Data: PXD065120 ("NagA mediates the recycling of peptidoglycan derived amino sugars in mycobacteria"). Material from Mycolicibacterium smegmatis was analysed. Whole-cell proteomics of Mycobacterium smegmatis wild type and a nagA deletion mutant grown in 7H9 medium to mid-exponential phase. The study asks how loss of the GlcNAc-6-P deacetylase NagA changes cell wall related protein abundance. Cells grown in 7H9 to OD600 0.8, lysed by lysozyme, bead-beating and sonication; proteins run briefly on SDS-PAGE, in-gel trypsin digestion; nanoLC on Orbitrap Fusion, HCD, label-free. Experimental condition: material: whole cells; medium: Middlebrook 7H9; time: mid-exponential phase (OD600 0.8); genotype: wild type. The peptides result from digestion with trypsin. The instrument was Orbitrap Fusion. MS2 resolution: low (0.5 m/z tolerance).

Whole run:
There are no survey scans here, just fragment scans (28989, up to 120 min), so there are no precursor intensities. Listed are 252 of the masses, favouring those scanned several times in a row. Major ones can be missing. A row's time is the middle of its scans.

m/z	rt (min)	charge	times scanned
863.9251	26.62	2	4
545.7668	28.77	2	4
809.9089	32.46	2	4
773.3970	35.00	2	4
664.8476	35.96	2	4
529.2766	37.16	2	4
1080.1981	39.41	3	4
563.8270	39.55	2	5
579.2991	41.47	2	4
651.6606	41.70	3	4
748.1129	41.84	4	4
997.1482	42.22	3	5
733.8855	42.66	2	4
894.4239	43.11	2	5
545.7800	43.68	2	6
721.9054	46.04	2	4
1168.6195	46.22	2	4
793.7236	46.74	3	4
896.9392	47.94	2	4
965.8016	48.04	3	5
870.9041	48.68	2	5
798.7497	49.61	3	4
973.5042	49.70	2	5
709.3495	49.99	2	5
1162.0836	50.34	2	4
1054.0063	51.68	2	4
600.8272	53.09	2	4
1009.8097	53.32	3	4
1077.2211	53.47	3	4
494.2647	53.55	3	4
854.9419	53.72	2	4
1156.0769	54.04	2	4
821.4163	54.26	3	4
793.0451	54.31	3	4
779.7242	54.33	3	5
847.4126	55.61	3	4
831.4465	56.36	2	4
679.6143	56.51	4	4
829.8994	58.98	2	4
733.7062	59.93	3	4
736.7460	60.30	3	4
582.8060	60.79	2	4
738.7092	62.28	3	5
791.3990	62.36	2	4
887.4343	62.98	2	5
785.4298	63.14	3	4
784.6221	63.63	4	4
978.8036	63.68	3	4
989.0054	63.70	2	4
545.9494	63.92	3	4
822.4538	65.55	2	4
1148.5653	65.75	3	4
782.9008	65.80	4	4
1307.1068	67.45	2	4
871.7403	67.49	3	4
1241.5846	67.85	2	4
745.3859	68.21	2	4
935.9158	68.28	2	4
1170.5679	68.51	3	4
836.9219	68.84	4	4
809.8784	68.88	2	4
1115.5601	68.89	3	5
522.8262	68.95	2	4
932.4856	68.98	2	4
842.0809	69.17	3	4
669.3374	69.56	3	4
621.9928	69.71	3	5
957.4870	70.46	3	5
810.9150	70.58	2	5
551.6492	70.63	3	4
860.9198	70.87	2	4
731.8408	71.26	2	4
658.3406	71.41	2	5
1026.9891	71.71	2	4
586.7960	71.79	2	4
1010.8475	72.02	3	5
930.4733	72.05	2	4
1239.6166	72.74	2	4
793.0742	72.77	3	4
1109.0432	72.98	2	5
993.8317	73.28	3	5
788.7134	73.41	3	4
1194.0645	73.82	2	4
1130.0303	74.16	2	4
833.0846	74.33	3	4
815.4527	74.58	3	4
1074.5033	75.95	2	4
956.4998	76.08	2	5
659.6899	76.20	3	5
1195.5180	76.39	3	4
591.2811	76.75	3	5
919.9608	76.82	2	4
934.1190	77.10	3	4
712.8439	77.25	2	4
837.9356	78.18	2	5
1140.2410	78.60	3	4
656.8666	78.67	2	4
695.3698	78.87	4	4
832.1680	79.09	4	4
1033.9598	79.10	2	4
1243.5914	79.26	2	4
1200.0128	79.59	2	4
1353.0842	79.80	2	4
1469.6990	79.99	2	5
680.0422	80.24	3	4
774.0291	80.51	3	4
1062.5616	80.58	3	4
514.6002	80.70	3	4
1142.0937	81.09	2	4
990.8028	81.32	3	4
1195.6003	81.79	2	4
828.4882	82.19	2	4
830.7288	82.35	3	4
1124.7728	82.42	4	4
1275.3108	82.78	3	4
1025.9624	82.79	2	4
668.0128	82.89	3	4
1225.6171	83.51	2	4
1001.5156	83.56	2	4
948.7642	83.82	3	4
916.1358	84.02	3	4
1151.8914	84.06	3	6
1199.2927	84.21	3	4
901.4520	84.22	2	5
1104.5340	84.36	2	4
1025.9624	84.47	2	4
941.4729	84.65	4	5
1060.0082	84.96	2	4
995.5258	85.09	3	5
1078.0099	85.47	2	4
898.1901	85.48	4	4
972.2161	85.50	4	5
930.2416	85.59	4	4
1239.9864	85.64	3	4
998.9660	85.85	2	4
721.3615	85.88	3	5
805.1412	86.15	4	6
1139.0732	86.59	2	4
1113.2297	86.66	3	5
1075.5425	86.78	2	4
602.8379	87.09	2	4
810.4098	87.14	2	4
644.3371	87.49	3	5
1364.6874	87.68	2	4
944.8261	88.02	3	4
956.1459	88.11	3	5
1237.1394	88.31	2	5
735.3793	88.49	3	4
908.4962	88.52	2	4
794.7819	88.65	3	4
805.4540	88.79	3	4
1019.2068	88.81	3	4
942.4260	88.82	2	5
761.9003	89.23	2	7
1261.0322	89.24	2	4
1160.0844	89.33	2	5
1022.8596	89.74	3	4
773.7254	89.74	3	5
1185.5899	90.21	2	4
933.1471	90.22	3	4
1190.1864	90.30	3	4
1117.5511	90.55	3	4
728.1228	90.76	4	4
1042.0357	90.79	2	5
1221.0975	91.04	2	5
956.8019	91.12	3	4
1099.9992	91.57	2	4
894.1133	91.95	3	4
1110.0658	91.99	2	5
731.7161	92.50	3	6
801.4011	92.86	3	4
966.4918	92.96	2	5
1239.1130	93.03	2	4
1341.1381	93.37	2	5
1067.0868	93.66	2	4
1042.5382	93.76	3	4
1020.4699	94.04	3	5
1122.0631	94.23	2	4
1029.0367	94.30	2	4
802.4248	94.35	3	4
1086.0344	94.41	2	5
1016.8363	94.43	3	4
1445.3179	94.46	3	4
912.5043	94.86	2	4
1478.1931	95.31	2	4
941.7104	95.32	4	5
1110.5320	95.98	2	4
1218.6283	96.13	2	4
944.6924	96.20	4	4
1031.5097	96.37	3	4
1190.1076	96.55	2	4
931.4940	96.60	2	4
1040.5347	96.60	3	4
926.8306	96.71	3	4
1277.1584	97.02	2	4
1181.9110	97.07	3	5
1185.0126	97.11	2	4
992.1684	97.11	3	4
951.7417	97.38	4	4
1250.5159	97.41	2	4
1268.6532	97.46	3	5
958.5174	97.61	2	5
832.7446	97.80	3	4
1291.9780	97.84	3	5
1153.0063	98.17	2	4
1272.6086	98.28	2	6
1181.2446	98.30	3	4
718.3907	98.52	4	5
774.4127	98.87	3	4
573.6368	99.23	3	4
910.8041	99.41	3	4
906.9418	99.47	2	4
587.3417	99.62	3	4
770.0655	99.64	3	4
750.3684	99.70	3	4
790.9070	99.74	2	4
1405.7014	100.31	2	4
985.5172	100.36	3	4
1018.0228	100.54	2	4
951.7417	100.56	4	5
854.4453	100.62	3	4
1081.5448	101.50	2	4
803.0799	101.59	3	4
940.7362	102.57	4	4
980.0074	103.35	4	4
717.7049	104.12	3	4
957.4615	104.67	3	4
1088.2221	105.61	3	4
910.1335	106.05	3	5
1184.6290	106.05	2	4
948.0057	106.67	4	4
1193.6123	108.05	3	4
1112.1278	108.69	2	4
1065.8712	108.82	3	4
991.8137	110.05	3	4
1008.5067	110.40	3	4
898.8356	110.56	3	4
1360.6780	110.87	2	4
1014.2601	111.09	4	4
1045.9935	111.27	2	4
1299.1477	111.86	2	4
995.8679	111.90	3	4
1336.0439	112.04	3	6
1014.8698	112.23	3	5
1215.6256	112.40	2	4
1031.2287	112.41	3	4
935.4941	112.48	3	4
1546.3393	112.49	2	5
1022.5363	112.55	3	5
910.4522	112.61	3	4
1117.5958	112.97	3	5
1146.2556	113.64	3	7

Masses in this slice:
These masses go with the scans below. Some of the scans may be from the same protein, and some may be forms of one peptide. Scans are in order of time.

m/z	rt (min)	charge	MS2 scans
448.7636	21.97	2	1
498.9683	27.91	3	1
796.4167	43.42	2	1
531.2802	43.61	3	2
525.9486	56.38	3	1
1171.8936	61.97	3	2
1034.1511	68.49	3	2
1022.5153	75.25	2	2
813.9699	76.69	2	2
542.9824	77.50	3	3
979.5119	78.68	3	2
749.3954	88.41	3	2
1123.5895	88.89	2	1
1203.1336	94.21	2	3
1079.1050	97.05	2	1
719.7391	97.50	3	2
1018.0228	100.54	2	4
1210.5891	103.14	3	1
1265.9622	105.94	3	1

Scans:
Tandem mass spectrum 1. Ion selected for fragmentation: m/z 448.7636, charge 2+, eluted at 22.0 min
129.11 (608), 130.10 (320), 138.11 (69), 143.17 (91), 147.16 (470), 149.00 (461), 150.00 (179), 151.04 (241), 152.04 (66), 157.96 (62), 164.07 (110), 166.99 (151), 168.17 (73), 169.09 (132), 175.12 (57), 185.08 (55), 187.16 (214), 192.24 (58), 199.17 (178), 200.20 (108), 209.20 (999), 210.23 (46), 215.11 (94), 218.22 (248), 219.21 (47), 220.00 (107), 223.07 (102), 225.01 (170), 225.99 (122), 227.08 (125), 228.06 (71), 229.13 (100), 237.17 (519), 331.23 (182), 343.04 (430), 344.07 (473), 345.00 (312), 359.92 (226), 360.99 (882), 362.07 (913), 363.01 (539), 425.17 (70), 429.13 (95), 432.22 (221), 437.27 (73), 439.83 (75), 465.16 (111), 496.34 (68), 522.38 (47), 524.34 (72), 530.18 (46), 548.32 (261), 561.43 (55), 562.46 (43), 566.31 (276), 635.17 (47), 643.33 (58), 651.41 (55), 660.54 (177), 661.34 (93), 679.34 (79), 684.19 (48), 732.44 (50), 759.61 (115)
Ranked matches: {"HVVETLAK": "99%"}
Matched peaks: 147.16 [y(1)], 218.22 [y(2)], 331.23 [y(3)], 432.22 [y(4)], 561.43 [y(5)], 660.54 [y(6)], 759.61 [y(7)], 237.17 [b(2)], 465.16 [b(4)], 566.31 [b(5)], 679.34 [b(6)], 129.11 [y(1)-H2O], 643.33 [y(6)-NH3], 548.32 [b(5)-H2O], 732.44 [b(7)-H2O], 209.20 [a(2)], 437.27 [a(4)], 651.41 [a(6)], 439.83 [precursor-H2O^2+]

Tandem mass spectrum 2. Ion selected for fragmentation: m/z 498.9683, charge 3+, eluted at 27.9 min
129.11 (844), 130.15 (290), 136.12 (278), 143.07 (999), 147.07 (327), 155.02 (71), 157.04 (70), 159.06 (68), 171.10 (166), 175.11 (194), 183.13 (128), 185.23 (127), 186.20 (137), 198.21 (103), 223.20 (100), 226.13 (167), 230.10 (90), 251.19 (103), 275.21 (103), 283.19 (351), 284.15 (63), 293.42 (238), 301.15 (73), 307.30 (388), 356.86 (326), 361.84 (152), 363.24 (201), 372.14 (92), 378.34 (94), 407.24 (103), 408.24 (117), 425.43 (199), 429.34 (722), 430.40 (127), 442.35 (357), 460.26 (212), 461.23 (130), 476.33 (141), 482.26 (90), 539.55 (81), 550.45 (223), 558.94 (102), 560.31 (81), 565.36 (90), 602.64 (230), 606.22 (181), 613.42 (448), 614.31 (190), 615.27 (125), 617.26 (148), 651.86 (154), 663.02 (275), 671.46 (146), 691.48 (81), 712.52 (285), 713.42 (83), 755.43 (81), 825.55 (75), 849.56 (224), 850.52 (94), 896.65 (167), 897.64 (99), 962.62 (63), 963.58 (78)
Ranked matches: {"GLPQHLHVLAPGKK": "99%"}
Matched peaks: 147.07 [y(1)], 275.21 [y(2)], 429.34 [y(4)], 613.42 [y(6)], 307.30 [y(6)^2+], 712.52 [y(7)], 356.86 [y(7)^2+], 849.56 [y(8)], 425.43 [y(8)^2+], 962.62 [y(9)], 550.45 [y(10)^2+], 663.02 [y(12)^2+], 171.10 [b(2)], 129.11 [y(1)-H2O], 143.07 [a(2)], 482.26 [y(9)^2+ or y(5)-H2O], 430.40 [y(4) iso1], 713.42 [y(7) iso1], 850.52 [y(8) iso1]

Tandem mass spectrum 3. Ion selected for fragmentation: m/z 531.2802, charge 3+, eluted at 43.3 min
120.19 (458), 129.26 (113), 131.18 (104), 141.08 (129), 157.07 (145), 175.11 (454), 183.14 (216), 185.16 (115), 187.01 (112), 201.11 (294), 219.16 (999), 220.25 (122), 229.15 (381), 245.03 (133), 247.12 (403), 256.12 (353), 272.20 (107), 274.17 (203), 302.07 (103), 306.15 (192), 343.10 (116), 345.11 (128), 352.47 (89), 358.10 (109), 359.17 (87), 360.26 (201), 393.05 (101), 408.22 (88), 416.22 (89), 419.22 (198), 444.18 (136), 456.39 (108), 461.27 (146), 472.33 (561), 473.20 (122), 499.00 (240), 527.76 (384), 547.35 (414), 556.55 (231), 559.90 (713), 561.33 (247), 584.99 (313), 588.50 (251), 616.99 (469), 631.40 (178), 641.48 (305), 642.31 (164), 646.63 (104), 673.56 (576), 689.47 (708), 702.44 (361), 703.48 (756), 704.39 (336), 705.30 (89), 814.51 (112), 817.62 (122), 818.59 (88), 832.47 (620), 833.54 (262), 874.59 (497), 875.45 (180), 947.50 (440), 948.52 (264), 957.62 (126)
Ranked matches: {"FVLGGPM[Oxidation]GDAGLTGRK": "99%"}
Matched peaks: 461.27 [y(4)], 631.40 [y(6)], 702.44 [y(7)], 817.62 [y(8)], 874.59 [y(9)], 559.90 [y(11)^2+], 588.50 [y(12)^2+], 673.56 [y(14)^2+], 247.12 [b(2)], 229.15 [b(2)-H2O], 472.33 [b(10)-H2O^2+], 219.16 [a(2)], 360.26 [y(3) or b(3)], 616.99 [y(13)^2+ or b(13)^2+], 120.19 [immonium F], 875.45 [y(9) iso1]

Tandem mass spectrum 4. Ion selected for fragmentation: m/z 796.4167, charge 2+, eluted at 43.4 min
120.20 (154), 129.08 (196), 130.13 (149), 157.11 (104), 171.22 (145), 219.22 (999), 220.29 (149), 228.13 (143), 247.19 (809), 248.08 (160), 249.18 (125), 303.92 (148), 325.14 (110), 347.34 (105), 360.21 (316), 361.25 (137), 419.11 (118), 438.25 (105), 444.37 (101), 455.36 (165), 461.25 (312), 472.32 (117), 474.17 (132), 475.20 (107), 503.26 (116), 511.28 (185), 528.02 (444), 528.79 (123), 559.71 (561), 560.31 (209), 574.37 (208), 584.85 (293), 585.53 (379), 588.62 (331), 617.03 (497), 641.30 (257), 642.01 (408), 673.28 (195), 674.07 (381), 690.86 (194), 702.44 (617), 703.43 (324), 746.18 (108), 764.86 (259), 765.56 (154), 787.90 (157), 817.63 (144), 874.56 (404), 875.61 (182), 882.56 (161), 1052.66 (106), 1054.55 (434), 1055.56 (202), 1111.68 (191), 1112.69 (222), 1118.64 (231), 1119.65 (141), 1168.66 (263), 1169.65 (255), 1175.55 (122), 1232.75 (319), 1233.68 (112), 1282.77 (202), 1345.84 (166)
Same neutral mass as scan 3, in a different charge state and at about the same time. Shared peaks include scan 3's b(2), y(4), y(7), y(8), y(9), y(11)^2+, y(12)^2+ and y(14)^2+.
Ranked matches: {"FVLGGPM[Oxidation]GDAGLTGRK": "99%"}
Matched peaks: 461.25 [y(4)], 574.37 [y(5)], 702.44 [y(7)], 817.63 [y(8)], 874.56 [y(9)], 511.28 [y(10)^2+], 1118.64 [y(11)], 559.71 [y(11)^2+], 1175.55 [y(12)], 588.62 [y(12)^2+], 1232.75 [y(13)], 617.03 [y(13)^2+], 1345.84 [y(14)], 673.28 [y(14)^2+], 247.19 [b(2)], 474.17 [b(5)], 129.08 [y(1)-H2O], 444.37 [y(4)-NH3], 219.22 [a(2)], 360.21 [y(3) or b(3)], 703.43 [y(7) iso1], 875.61 [y(9) iso1], 1119.65 [y(11) iso1], 1233.68 [y(13) iso1]

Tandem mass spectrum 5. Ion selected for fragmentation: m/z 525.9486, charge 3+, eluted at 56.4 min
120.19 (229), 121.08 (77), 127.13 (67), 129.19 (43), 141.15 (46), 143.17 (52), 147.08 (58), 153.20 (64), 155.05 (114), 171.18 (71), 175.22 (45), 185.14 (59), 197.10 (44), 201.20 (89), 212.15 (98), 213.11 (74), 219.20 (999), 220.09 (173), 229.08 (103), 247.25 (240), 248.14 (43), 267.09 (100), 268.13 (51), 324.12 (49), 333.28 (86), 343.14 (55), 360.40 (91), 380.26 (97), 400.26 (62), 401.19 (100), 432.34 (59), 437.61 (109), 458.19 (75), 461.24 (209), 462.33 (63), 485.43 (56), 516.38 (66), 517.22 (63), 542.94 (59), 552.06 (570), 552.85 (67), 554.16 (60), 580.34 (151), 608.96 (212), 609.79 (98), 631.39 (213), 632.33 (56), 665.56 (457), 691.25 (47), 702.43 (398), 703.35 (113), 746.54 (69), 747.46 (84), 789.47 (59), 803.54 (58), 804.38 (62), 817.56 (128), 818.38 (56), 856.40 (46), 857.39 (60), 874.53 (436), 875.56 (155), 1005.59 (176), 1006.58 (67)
Compared with scan 3, the neutral mass is about 15.99 Da lighter. Recurring here: that scan's b(2), y(4), y(6) and y(8). Moved by the same mass, divided by the ion's charge: scan 3's y(11)^2+ to 552.06, y(12)^2+ to 580.34, y(14)^2+ to 665.56.
Ranked matches: {"FVLGGPMGDAGLTGRK": "99%"}
Matched peaks: 147.08 [y(1)], 360.40 [y(3)], 461.24 [y(4)], 631.39 [y(6)], 817.56 [y(8)], 1005.59 [y(10)], 552.06 [y(11)^2+], 580.34 [y(12)^2+], 665.56 [y(14)^2+], 247.25 [b(2)], 380.26 [b(8)^2+], 129.19 [y(1)-H2O], 219.20 [a(2)], 437.61 [y(9)^2+ or b(9)^2+], 608.96 [y(13)^2+ or b(13)^2+], 702.43 [b(7) or y(7)], 874.53 [y(9) or b(9)], 120.19 [immonium F], 462.33 [y(4) iso1], 632.33 [y(6) iso1], 818.38 [y(8) iso1], 1006.58 [y(10) iso1]

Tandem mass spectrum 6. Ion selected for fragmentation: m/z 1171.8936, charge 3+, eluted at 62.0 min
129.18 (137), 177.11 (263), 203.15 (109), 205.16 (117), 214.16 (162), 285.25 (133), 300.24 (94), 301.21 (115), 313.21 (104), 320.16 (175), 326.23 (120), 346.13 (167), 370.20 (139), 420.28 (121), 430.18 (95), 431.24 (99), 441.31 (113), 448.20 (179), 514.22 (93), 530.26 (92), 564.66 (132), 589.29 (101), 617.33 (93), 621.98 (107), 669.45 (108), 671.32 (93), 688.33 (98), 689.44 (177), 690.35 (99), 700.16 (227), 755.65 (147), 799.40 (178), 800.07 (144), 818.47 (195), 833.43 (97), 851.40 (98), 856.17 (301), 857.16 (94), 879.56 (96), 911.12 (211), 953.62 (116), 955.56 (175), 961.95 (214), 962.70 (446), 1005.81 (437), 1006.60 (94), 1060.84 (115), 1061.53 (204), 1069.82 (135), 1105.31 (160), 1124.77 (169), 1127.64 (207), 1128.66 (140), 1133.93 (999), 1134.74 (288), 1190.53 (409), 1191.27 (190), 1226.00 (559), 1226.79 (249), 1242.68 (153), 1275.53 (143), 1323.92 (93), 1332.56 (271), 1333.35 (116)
Ranked matches: {"GFDGASC[Carbamidomethyl]GVNVAIGAQSPDIAQGVDTAHETRVEGK": "99%"}
Matched peaks: 689.44 [y(6)], 818.47 [y(7)], 955.56 [y(8)], 1127.64 [y(10)], 1242.68 [y(11)], 621.98 [y(11)^2+], 799.40 [y(15)^2+], 856.17 [y(16)^2+], 961.95 [y(18)^2+], 1005.81 [y(19)^2+], 1069.82 [y(20)^2+], 1105.31 [y(21)^2+], 1133.93 [y(22)^2+], 1190.53 [y(23)^2+], 1226.00 [y(24)^2+], 1275.53 [y(25)^2+], 205.16 [b(2)], 320.16 [b(3)], 448.20 [b(5)], 851.40 [b(9)], 129.18 [y(1)-H2O], 1124.77 [y(22)-H2O^2+], 430.18 [b(5)-H2O], 833.43 [b(9)-H2O], 177.11 [a(2)], 690.35 [y(6) iso1], 1128.66 [y(10) iso1]

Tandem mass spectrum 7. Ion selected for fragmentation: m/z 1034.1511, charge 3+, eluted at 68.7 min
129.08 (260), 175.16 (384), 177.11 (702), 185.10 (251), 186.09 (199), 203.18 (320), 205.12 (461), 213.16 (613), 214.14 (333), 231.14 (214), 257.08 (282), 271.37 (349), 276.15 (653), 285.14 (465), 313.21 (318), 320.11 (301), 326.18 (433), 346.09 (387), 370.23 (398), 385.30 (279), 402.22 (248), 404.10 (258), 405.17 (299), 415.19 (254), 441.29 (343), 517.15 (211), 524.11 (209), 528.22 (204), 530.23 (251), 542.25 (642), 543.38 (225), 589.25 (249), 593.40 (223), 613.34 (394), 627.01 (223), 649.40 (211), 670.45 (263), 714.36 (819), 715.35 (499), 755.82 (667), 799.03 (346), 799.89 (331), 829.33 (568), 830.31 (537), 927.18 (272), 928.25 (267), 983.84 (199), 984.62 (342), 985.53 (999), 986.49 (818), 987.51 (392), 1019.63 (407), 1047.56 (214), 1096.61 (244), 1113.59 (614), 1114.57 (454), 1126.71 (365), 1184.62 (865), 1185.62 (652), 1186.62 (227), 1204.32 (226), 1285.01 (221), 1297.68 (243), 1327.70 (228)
Against scan 6, this peptide measures about 413.23 Da lighter. Recurring here: scan 6's b(2) and b(3). Moved by the same mass: scan 6's y(6) to 276.15 (y(2) here), y(7) to 405.17 (y(3) here), y(8) to 542.25 (y(4) here), y(10) to 714.36 (y(6) here), y(11) to 829.33 (y(7) here).
Ranked matches: {"GFDGASC[Carbamidomethyl]GVNVAIGAQSPDIAQGVDTAHETR": "99%"}
Matched peaks: 175.16 [y(1)], 276.15 [y(2)], 405.17 [y(3)], 203.18 [y(3)^2+], 542.25 [y(4)], 613.34 [y(5)], 714.36 [y(6)], 829.33 [y(7)], 415.19 [y(7)^2+], 985.53 [y(9)], 1113.59 [y(10)], 1184.62 [y(11)], 1297.68 [y(12)], 649.40 [y(12)^2+], 799.03 [y(15)^2+], 927.18 [y(18)^2+], 983.84 [y(19)^2+], 205.12 [b(2)], 320.11 [b(3)], 1096.61 [y(10)-NH3], 517.15 [b(6)-H2O], 177.11 [a(2)], 543.38 [y(4) iso1], 715.35 [y(6) iso1], 1114.57 [y(10) iso1], 1185.62 [y(11) iso1]

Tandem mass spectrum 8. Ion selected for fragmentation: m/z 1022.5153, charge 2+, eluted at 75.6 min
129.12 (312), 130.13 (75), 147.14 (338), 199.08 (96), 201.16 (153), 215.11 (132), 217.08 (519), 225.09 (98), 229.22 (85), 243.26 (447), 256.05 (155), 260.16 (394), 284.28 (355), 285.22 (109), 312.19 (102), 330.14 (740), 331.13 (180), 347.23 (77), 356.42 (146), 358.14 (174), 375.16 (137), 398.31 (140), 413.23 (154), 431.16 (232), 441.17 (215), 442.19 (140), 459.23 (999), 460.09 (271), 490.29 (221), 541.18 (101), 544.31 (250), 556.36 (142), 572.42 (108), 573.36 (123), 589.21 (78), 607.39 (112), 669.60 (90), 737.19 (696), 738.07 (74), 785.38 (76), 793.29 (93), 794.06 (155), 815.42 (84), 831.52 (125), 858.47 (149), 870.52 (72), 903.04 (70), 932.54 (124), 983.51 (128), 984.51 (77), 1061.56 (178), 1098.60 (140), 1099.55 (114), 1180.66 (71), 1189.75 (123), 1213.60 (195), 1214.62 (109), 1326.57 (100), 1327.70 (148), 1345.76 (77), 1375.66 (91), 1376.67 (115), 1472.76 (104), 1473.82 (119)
Ranked matches: {"TDIELPWEQTNKVDDLK": "99%"}
Matched peaks: 147.14 [y(1)], 260.16 [y(2)], 375.16 [y(3)], 490.29 [y(4)], 589.21 [y(5)], 831.52 [y(7)], 932.54 [y(8)], 1189.75 [y(10)], 1375.66 [y(11)], 1472.76 [y(12)], 737.19 [y(12)^2+], 217.08 [b(2)], 330.14 [b(3)], 459.23 [b(4)], 572.42 [b(5)], 984.51 [b(8)], 1213.60 [b(10)], 1327.70 [b(11)], 129.12 [y(1)-H2O], 243.26 [y(2)-NH3], 358.14 [y(3)-NH3], 199.08 [b(2)-H2O], 312.19 [b(3)-H2O], 441.17 [b(4)-H2O], 431.16 [a(4)], 544.31 [a(5)], 460.09 [b(4) iso1], 1214.62 [b(10) iso1], 1473.82 [y(12) iso1]

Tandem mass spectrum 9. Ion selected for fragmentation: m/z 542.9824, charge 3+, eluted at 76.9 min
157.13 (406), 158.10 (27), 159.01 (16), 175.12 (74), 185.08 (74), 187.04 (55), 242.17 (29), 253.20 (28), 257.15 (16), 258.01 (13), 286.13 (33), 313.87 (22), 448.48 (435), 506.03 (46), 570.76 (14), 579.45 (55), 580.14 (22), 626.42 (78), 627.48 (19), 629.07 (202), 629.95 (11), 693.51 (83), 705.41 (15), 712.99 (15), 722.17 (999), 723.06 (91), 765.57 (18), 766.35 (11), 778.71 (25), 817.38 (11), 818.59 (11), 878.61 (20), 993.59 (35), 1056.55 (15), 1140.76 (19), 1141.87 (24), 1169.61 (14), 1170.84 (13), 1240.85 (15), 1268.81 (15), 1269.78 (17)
Ranked matches: {"AIGEVFDLRPAAIVR": "99%"}
Matched peaks: 175.12 [y(1)], 626.42 [y(6)], 313.87 [y(6)^2+], 448.48 [y(8)^2+], 506.03 [y(9)^2+], 579.45 [y(10)^2+], 629.07 [y(11)^2+], 693.51 [y(12)^2+], 722.17 [y(13)^2+], 778.71 [y(14)^2+], 185.08 [b(2)], 242.17 [b(3)], 1169.61 [b(11)], 878.61 [y(8)-NH3], 993.59 [y(9)-NH3], 157.13 [a(2) or y(1)-H2O], 627.48 [y(6) iso1]

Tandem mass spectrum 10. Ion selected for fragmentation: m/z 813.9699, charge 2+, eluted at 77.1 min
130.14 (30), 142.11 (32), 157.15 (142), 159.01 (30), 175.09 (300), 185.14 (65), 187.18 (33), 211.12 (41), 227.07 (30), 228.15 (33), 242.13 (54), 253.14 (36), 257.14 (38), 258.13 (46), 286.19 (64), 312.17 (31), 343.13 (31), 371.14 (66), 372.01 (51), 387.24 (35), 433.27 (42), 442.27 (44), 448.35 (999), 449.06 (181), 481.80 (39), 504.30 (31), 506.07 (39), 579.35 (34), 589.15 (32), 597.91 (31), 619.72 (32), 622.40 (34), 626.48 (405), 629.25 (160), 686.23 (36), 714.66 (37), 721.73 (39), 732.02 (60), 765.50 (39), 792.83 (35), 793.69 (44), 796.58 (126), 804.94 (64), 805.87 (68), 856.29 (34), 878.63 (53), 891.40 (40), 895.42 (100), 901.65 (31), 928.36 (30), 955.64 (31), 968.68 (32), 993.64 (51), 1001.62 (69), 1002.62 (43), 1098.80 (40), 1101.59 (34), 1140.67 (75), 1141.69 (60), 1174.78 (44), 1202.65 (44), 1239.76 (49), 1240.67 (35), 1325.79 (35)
The same neutral mass as scan 9, at another charge and at about the same time. The peaks in common include scan 9's b(2), b(3), y(1), y(6), y(8)^2+, y(10)^2+ and y(11)^2+.
Ranked matches: {"AIGEVFDLRPAAIVR": "99%"}
Matched peaks: 175.09 [y(1)], 387.24 [y(3)], 626.48 [y(6)], 895.42 [y(8)], 448.35 [y(8)^2+], 579.35 [y(10)^2+], 629.25 [y(11)^2+], 185.14 [b(2)], 242.13 [b(3)], 371.14 [b(4)], 1001.62 [b(9)], 257.14 [y(2)-NH3], 765.50 [y(7)-NH3], 878.63 [y(8)-NH3], 993.64 [y(9)-NH3], 1140.67 [y(10)-NH3], 1239.76 [y(11)-NH3], 343.13 [a(4)], 442.27 [a(5)], 157.15 [a(2) or y(1)-H2O], 1002.62 [b(9) iso1]

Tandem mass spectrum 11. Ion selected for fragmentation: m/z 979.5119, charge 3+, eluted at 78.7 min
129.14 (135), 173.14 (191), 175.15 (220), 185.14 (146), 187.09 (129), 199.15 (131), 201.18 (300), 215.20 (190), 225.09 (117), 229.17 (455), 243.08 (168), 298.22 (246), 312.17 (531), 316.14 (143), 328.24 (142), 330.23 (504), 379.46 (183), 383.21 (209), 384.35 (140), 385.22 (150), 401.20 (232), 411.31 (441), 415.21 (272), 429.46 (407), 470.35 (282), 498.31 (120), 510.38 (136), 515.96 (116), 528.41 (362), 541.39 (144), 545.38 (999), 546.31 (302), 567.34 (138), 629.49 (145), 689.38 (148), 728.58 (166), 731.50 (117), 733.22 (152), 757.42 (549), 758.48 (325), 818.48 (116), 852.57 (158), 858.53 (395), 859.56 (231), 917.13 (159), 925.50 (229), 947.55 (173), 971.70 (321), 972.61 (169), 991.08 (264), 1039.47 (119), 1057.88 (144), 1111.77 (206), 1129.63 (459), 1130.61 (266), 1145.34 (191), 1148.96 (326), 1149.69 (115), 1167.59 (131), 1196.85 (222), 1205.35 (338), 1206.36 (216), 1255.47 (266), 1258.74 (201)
Ranked matches: {"LDTVVLSTQHADGIDLEGTLTPDIREK": "90%"}
Matched peaks: 545.38 [y(4)], 757.42 [y(6)], 379.46 [y(6)^2+], 858.53 [y(7)], 971.70 [y(8)], 1129.63 [y(10)], 1258.74 [y(11)], 1148.96 [y(21)^2+], 1205.35 [y(22)^2+], 229.17 [b(2)], 330.23 [b(3)], 528.41 [b(5)], 728.58 [b(7)], 129.14 [y(1)-H2O], 312.17 [b(3)-H2O], 411.31 [b(4)-H2O], 510.38 [b(5)-H2O], 201.18 [a(2)], 546.31 [y(4) iso1], 758.48 [y(6) iso1], 859.56 [y(7) iso1], 972.61 [y(8) iso1], 1130.61 [y(10) iso1]

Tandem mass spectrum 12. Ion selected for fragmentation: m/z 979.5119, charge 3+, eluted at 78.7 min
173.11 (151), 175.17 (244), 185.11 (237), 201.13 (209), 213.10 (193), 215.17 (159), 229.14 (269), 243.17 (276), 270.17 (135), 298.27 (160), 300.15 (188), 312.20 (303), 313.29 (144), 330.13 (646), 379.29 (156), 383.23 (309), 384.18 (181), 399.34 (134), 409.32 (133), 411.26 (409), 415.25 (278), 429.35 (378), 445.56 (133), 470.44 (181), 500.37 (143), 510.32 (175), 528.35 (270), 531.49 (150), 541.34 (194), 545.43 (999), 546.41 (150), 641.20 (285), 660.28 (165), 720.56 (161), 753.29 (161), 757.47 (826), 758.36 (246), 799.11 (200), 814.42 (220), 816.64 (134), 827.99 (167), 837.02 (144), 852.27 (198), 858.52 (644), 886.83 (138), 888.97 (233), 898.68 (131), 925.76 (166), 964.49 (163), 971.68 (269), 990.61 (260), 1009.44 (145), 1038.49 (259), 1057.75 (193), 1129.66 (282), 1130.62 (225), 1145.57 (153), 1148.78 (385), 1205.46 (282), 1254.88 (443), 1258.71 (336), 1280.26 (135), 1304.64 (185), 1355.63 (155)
Same precursor as scan 11 and at about the same time. Shared peaks include that scan's y(6), y(6)^2+, y(7), y(8), y(10), y(11), y(21)^2+ and y(22)^2+.
Ranked matches: {"LDTVVLSTQHADGIDLEGTLTPDIREK": "99%"}
Matched peaks: 545.43 [y(4)], 757.47 [y(6)], 379.29 [y(6)^2+], 858.52 [y(7)], 971.68 [y(8)], 1129.66 [y(10)], 1258.71 [y(11)], 886.83 [y(16)^2+], 990.61 [y(18)^2+], 1148.78 [y(21)^2+], 1205.46 [y(22)^2+], 1254.88 [y(23)^2+], 837.02 [y(23)^3+], 229.14 [b(2)], 330.13 [b(3)], 429.35 [b(4)], 528.35 [b(5)], 312.20 [b(3)-H2O], 411.26 [b(4)-H2O], 510.32 [b(5)-H2O], 201.13 [a(2)], 500.37 [a(5)], 415.25 [y(3)-NH3 or b(8)^2+], 660.28 [y(5) or b(13)-H2O^2+], 546.41 [y(4) iso1], 758.36 [y(6) iso1], 1130.62 [y(10) iso1]

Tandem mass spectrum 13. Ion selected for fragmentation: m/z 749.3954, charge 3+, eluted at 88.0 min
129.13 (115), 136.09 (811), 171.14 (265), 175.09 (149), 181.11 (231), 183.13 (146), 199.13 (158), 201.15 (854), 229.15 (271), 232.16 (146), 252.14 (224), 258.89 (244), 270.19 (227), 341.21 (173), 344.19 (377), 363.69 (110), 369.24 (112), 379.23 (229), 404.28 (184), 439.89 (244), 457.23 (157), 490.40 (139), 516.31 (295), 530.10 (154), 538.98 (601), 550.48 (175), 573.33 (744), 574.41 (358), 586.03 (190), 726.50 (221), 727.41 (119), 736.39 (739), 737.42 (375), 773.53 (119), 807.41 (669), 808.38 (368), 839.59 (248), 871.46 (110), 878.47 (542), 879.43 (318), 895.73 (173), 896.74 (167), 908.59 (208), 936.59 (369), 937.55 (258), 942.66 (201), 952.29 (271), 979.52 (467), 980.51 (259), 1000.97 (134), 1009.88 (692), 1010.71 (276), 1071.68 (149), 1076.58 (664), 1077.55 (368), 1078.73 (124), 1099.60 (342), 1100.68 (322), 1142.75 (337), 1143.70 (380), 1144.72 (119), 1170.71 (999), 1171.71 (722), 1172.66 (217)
Ranked matches: {"DLDLLRPIYAPTAAYGHFGR": "99%"}
Matched peaks: 175.09 [y(1)], 232.16 [y(2)], 379.23 [y(3)], 516.31 [y(4)], 258.89 [y(4)^2+], 573.33 [y(5)], 736.39 [y(6)], 807.41 [y(7)], 404.28 [y(7)^2+], 878.47 [y(8)], 439.89 [y(8)^2+], 979.52 [y(9)], 490.40 [y(9)^2+], 1076.58 [y(10)], 538.98 [y(10)^2+], 895.73 [y(16)^2+], 952.29 [y(17)^2+], 1009.88 [y(18)^2+], 229.15 [b(2)], 344.19 [b(3)], 457.23 [b(4)], 726.50 [b(6)], 363.69 [b(6)^2+], 936.59 [b(8)], 1099.60 [b(9)], 550.48 [b(9)^2+], 1170.71 [b(10)], 586.03 [b(10)^2+], 201.15 [a(2)], 908.59 [a(8)], 1071.68 [a(9)], 136.09 [immonium Y], 727.41 [b(6) iso1], 737.42 [y(6) iso1], 808.38 [y(7) iso1], 879.43 [y(8) iso1], 937.55 [b(8) iso1], 980.51 [y(9) iso1], 1077.55 [y(10) iso1], 1171.71 [b(10) iso1]

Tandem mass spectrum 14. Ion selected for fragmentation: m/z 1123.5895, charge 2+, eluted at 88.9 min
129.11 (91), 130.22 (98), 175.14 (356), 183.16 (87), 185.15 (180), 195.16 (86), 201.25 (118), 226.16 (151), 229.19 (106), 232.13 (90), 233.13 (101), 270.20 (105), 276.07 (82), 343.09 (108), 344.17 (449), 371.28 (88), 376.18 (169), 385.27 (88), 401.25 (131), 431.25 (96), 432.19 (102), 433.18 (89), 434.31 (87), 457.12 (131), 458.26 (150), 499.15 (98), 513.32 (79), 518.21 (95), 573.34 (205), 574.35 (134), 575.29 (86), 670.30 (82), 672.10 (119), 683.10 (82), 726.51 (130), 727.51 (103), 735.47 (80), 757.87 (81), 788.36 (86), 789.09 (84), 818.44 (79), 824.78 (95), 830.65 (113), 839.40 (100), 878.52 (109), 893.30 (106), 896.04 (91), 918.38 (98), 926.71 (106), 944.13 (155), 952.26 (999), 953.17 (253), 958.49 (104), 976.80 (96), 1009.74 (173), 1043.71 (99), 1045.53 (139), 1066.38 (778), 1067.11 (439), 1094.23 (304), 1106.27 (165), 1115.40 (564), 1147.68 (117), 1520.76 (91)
The same neutral mass as scan 13, in a different charge state. Recurring here: scan 13's b(4), b(6), y(1), y(2), y(5), y(8), y(17)^2+ and y(18)^2+.
Ranked matches: {"DLDLLRPIYAPTAAYGHFGR": "99%"}
Matched peaks: 175.14 [y(1)], 232.13 [y(2)], 573.34 [y(5)], 878.52 [y(8)], 1147.68 [y(11)], 1520.76 [y(14)], 952.26 [y(17)^2+], 1009.74 [y(18)^2+], 1066.38 [y(19)^2+], 229.19 [b(2)], 344.17 [b(3)], 457.12 [b(4)], 726.51 [b(6)], 201.25 [a(2)]

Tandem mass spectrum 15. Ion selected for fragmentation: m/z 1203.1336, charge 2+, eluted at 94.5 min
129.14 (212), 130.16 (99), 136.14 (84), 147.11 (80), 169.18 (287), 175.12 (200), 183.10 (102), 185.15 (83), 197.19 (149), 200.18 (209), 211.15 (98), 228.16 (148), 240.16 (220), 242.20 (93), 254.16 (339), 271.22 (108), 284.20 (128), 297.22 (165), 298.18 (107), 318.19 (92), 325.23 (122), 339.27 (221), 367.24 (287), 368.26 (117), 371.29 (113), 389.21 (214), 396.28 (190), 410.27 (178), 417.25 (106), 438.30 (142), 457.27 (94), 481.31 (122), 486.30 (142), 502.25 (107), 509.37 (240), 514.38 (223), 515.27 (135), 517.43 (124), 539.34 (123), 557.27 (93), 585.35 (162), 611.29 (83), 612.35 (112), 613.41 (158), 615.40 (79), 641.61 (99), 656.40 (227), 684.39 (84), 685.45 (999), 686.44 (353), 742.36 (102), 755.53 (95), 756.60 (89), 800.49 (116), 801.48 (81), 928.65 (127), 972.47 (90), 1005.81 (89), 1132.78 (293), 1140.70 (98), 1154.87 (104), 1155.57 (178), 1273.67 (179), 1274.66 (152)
Ranked matches: {"AAPVGLFVETFGSETVDPAKIEK": "99%"}
Matched peaks: 147.11 [y(1)], 389.21 [y(3)], 517.43 [y(4)], 685.45 [y(6)], 800.49 [y(7)], 1273.67 [y(12)], 1005.81 [y(18)^2+], 240.16 [b(3)], 339.27 [b(4)], 396.28 [b(5)], 509.37 [b(6)], 656.40 [b(7)], 755.53 [b(8)], 129.14 [y(1)-H2O], 371.29 [y(3)-H2O], 481.31 [a(6)], 686.44 [y(6) iso1], 1274.66 [y(12) iso1]

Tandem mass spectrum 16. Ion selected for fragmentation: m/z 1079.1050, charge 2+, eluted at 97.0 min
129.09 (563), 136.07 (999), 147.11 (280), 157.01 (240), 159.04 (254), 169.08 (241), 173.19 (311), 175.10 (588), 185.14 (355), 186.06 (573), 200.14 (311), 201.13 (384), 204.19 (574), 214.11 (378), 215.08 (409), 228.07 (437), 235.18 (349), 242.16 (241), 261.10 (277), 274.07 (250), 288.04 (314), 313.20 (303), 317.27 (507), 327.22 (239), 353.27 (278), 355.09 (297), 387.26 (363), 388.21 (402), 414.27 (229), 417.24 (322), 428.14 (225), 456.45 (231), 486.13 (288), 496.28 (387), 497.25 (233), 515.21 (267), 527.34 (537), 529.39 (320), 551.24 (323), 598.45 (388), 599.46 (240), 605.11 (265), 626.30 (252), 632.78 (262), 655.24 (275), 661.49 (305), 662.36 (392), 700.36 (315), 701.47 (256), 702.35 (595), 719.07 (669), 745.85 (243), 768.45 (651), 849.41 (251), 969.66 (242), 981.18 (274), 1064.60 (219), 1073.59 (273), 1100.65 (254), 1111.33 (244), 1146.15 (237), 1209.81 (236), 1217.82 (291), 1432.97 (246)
Ranked matches: {"NVVAAGLAERVEVQVAYAIGK": "99%"}
Matched peaks: 147.11 [y(1)], 204.19 [y(2)], 317.27 [y(3)], 388.21 [y(4)], 551.24 [y(5)], 849.41 [y(8)], 214.11 [b(2)], 313.20 [b(3)], 1209.81 [b(12)], 719.07 [b(14)^2+], 768.45 [b(15)^2+], 129.09 [y(1)-H2O], 186.06 [a(2) or y(2)-H2O], 136.07 [immonium Y]

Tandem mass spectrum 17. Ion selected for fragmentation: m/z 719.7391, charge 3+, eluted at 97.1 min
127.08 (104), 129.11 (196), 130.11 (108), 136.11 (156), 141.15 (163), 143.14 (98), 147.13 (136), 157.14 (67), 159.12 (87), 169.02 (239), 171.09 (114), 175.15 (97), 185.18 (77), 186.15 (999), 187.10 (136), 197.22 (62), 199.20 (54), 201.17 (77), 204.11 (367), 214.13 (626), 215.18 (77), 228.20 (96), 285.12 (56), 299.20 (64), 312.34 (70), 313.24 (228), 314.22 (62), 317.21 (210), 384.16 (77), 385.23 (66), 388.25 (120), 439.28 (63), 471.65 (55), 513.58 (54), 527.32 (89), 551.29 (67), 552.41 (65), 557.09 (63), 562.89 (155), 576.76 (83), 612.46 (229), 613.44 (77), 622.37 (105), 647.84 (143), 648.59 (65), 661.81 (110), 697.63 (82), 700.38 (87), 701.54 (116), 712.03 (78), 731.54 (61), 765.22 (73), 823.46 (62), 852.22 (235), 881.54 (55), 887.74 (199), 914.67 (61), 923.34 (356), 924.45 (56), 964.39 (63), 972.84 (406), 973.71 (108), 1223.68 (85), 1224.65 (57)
Same neutral mass as scan 16, in a different charge state and at about the same time. Recurring here: that scan's b(2), b(3), y(1), y(2), y(3), y(4) and y(5).
Ranked matches: {"NVVAAGLAERVEVQVAYAIGK": "99%"}
Matched peaks: 147.13 [y(1)], 204.11 [y(2)], 317.21 [y(3)], 159.12 [y(3)^2+], 388.25 [y(4)], 551.29 [y(5)], 622.37 [y(6)], 731.54 [y(13)^2+], 823.46 [y(15)^2+], 852.22 [y(16)^2+], 887.74 [y(17)^2+], 923.34 [y(18)^2+], 972.84 [y(19)^2+], 214.13 [b(2)], 313.24 [b(3)], 384.16 [b(4)], 228.20 [b(5)^2+], 129.11 [y(1)-H2O], 299.20 [y(3)-H2O], 285.12 [a(3)], 186.15 [a(2) or y(2)-H2O], 136.11 [immonium Y]

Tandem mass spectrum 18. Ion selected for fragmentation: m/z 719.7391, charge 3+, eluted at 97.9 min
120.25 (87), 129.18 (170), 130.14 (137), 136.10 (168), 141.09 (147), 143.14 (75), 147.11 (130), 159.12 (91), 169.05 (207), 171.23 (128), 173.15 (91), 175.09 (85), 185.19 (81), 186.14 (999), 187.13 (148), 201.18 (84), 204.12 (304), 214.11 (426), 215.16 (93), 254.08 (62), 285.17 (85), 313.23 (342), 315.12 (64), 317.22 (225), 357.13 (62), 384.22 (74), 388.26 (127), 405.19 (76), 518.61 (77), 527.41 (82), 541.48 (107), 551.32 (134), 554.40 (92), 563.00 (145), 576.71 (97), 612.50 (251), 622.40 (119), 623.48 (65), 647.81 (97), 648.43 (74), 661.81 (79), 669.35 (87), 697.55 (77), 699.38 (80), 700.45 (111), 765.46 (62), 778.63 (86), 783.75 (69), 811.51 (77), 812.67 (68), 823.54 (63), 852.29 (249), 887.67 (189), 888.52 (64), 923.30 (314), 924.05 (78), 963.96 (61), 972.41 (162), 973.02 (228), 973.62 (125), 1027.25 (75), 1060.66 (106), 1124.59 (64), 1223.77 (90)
The same precursor as scan 17. Recurring here: that scan's y(4), y(5), y(6), y(15)^2+, y(16)^2+, y(17)^2+, y(18)^2+ and y(19)^2+.
Ranked matches: {"NVVAAGLAERVEVQVAYAIGK": "99%"}
Matched peaks: 147.11 [y(1)], 204.12 [y(2)], 317.22 [y(3)], 159.12 [y(3)^2+], 388.26 [y(4)], 551.32 [y(5)], 622.40 [y(6)], 823.54 [y(15)^2+], 852.29 [y(16)^2+], 887.67 [y(17)^2+], 923.30 [y(18)^2+], 973.02 [y(19)^2+], 214.11 [b(2)], 313.23 [b(3)], 384.22 [b(4)], 129.18 [y(1)-H2O], 285.17 [a(3)], 186.14 [a(2) or y(2)-H2O], 136.10 [immonium Y]

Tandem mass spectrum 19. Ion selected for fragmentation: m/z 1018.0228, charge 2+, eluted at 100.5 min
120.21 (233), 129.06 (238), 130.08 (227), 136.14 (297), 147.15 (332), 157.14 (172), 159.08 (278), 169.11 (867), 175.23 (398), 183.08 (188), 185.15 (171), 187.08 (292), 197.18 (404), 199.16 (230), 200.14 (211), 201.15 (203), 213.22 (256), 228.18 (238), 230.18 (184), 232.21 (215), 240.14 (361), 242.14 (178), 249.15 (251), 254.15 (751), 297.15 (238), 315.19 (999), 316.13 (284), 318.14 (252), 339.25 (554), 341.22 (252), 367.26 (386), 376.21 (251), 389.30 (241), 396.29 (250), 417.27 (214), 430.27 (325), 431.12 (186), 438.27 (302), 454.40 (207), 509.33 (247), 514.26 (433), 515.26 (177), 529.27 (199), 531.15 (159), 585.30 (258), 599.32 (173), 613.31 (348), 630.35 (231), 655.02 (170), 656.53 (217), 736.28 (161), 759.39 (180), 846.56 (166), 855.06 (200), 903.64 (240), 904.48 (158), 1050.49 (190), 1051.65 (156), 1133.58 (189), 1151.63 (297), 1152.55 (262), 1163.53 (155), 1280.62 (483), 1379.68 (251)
Relative to scan 15, the neutral mass is about 370.22 Da lighter. Recurring here: that scan's b(3), b(4), b(5), b(6), b(7) and y(1). Shifted by that mass: scan 15's y(6) to 315.19 (y(3) here), y(7) to 430.27 (y(4) here).
Ranked matches: {"AAPVGLFVETFGSETVDPAK": "99%"}
Matched peaks: 147.15 [y(1)], 315.19 [y(3)], 430.27 [y(4)], 529.27 [y(5)], 630.35 [y(6)], 759.39 [y(7)], 846.56 [y(8)], 1050.49 [y(10)], 1151.63 [y(11)], 1280.62 [y(12)], 1379.68 [y(13)], 240.14 [b(3)], 339.25 [b(4)], 396.29 [b(5)], 509.33 [b(6)], 656.53 [b(7)], 129.06 [y(1)-H2O], 297.15 [y(3)-H2O], 613.31 [y(6)-NH3], 1133.58 [y(11)-H2O], 120.21 [immonium F], 1051.65 [y(10) iso1], 1152.55 [y(11) iso1]

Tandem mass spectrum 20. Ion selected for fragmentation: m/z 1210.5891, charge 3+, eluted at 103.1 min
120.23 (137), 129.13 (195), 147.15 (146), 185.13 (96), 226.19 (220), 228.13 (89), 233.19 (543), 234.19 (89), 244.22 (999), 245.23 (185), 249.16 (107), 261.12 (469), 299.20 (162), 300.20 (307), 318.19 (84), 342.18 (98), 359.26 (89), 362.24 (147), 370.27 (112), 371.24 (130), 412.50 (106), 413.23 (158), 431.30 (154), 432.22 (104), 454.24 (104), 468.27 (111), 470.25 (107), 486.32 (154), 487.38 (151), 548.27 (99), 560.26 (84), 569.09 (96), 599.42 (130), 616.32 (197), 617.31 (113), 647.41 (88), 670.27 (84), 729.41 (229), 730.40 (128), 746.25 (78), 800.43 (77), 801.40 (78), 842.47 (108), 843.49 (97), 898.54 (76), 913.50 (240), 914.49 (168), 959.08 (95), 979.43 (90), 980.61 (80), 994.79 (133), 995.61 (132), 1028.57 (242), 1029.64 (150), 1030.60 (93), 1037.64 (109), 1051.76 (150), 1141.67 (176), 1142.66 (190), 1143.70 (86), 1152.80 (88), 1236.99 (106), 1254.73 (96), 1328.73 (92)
Ranked matches: {"LFTSESVTEGHPDKIC[Carbamidomethyl]DAISDSVLDALLEQDPK": "99%"}
Matched peaks: 147.15 [y(1)], 244.22 [y(2)], 359.26 [y(3)], 616.32 [y(5)], 729.41 [y(6)], 842.47 [y(7)], 913.50 [y(8)], 1028.57 [y(9)], 1141.67 [y(10)], 1051.76 [y(19)^2+], 261.12 [b(2)], 362.24 [b(3)], 959.08 [b(17)^2+], 129.13 [y(1)-H2O], 226.19 [y(2)-H2O], 342.18 [y(3)-NH3], 470.25 [y(4)-NH3], 431.30 [b(4)-H2O], 560.26 [b(5)-H2O], 647.41 [b(6)-H2O], 233.19 [a(2)], 994.79 [b(18)^2+ or y(18)^2+], 120.23 [immonium F], 730.40 [y(6) iso1], 914.49 [y(8) iso1], 1029.64 [y(9) iso1]

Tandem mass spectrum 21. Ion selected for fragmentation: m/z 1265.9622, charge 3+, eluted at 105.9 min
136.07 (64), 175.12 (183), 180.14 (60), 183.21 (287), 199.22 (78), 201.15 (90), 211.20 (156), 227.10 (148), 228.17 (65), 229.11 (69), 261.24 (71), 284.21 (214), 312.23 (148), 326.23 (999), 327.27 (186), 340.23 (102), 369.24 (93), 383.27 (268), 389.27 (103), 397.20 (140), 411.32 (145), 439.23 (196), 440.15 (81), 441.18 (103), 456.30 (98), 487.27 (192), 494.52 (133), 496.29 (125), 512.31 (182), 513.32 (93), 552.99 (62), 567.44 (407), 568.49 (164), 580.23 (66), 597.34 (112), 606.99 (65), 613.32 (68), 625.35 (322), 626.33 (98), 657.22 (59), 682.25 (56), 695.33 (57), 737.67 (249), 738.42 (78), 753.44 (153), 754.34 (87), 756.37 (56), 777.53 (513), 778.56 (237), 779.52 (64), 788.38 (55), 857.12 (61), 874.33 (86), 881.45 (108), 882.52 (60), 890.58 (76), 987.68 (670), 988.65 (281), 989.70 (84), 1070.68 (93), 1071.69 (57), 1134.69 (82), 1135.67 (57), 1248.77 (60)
Ranked matches: {"ADPLDLQGAGDQGLM[Oxidation]FGYAIGDTPELM[Oxidation]PLPIALAHR": "99%"}
Matched peaks: 175.12 [y(1)], 312.23 [y(2)], 383.27 [y(3)], 496.29 [y(4)], 567.44 [y(5)], 777.53 [y(7)], 389.27 [y(7)^2+], 890.58 [y(8)], 987.68 [y(9)], 494.52 [y(9)^2+], 1134.69 [y(10)], 737.67 [y(13)^2+], 284.21 [b(3)], 397.20 [b(4)], 199.22 [b(4)^2+], 512.31 [b(5)], 625.35 [b(6)], 753.44 [b(7)], 881.45 [b(9)], 369.24 [a(4)], 597.34 [a(6)], 136.07 [immonium Y], 568.49 [y(5) iso1], 626.33 [b(6) iso1], 754.34 [b(7) iso1], 778.56 [y(7) iso1], 882.52 [b(9) iso1], 988.65 [y(9) iso1], 1135.67 [y(10) iso1]

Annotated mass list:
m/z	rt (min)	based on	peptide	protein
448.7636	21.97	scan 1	HVVETLAK	ispH1
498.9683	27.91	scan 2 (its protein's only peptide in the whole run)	GLPQHLHVLAPGKK	Amidohydrolase 3 (A0QP40) (rests on one peptide)
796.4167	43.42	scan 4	FVLGGPM[Oxidation]GDAGLTGRK	metK
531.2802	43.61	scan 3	FVLGGPM[Oxidation]GDAGLTGRK	metK
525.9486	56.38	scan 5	FVLGGPMGDAGLTGRK	metK
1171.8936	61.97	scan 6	GFDGASC[Carbamidomethyl]GVNVAIGAQSPDIAQGVDTAHETRVEGK	metK
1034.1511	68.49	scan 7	GFDGASC[Carbamidomethyl]GVNVAIGAQSPDIAQGVDTAHETR	metK
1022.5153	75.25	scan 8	TDIELPWEQTNKVDDLK	metK
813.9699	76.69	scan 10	AIGEVFDLRPAAIVR	metK
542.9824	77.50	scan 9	AIGEVFDLRPAAIVR	metK
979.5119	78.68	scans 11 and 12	LDTVVLSTQHADGIDLEGTLTPDIREK	metK
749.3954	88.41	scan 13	DLDLLRPIYAPTAAYGHFGR	metK
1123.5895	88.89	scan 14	DLDLLRPIYAPTAAYGHFGR	metK
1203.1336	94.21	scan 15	AAPVGLFVETFGSETVDPAKIEK	metK
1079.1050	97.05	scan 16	NVVAAGLAERVEVQVAYAIGK	metK
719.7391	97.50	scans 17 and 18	NVVAAGLAERVEVQVAYAIGK	metK
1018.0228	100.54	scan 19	AAPVGLFVETFGSETVDPAK	metK
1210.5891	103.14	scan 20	LFTSESVTEGHPDKIC[Carbamidomethyl]DAISDSVLDALLEQDPK	metK
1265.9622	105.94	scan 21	ADPLDLQGAGDQGLM[Oxidation]FGYAIGDTPELM[Oxidation]PLPIALAHR	metK

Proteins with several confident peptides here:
- Scans 3, 4, 5, 6, 7, 8, 9, 10, 11, 12, 13, 14, 15, 16, 17, 18, 19, 20 and 21: 12 peptides of S-adenosylmethionine synthase (metK, A0QWT3). These scans cover residues 6-38, 85-155, 192-218, 247-262 and 301-396 of its 399 residues.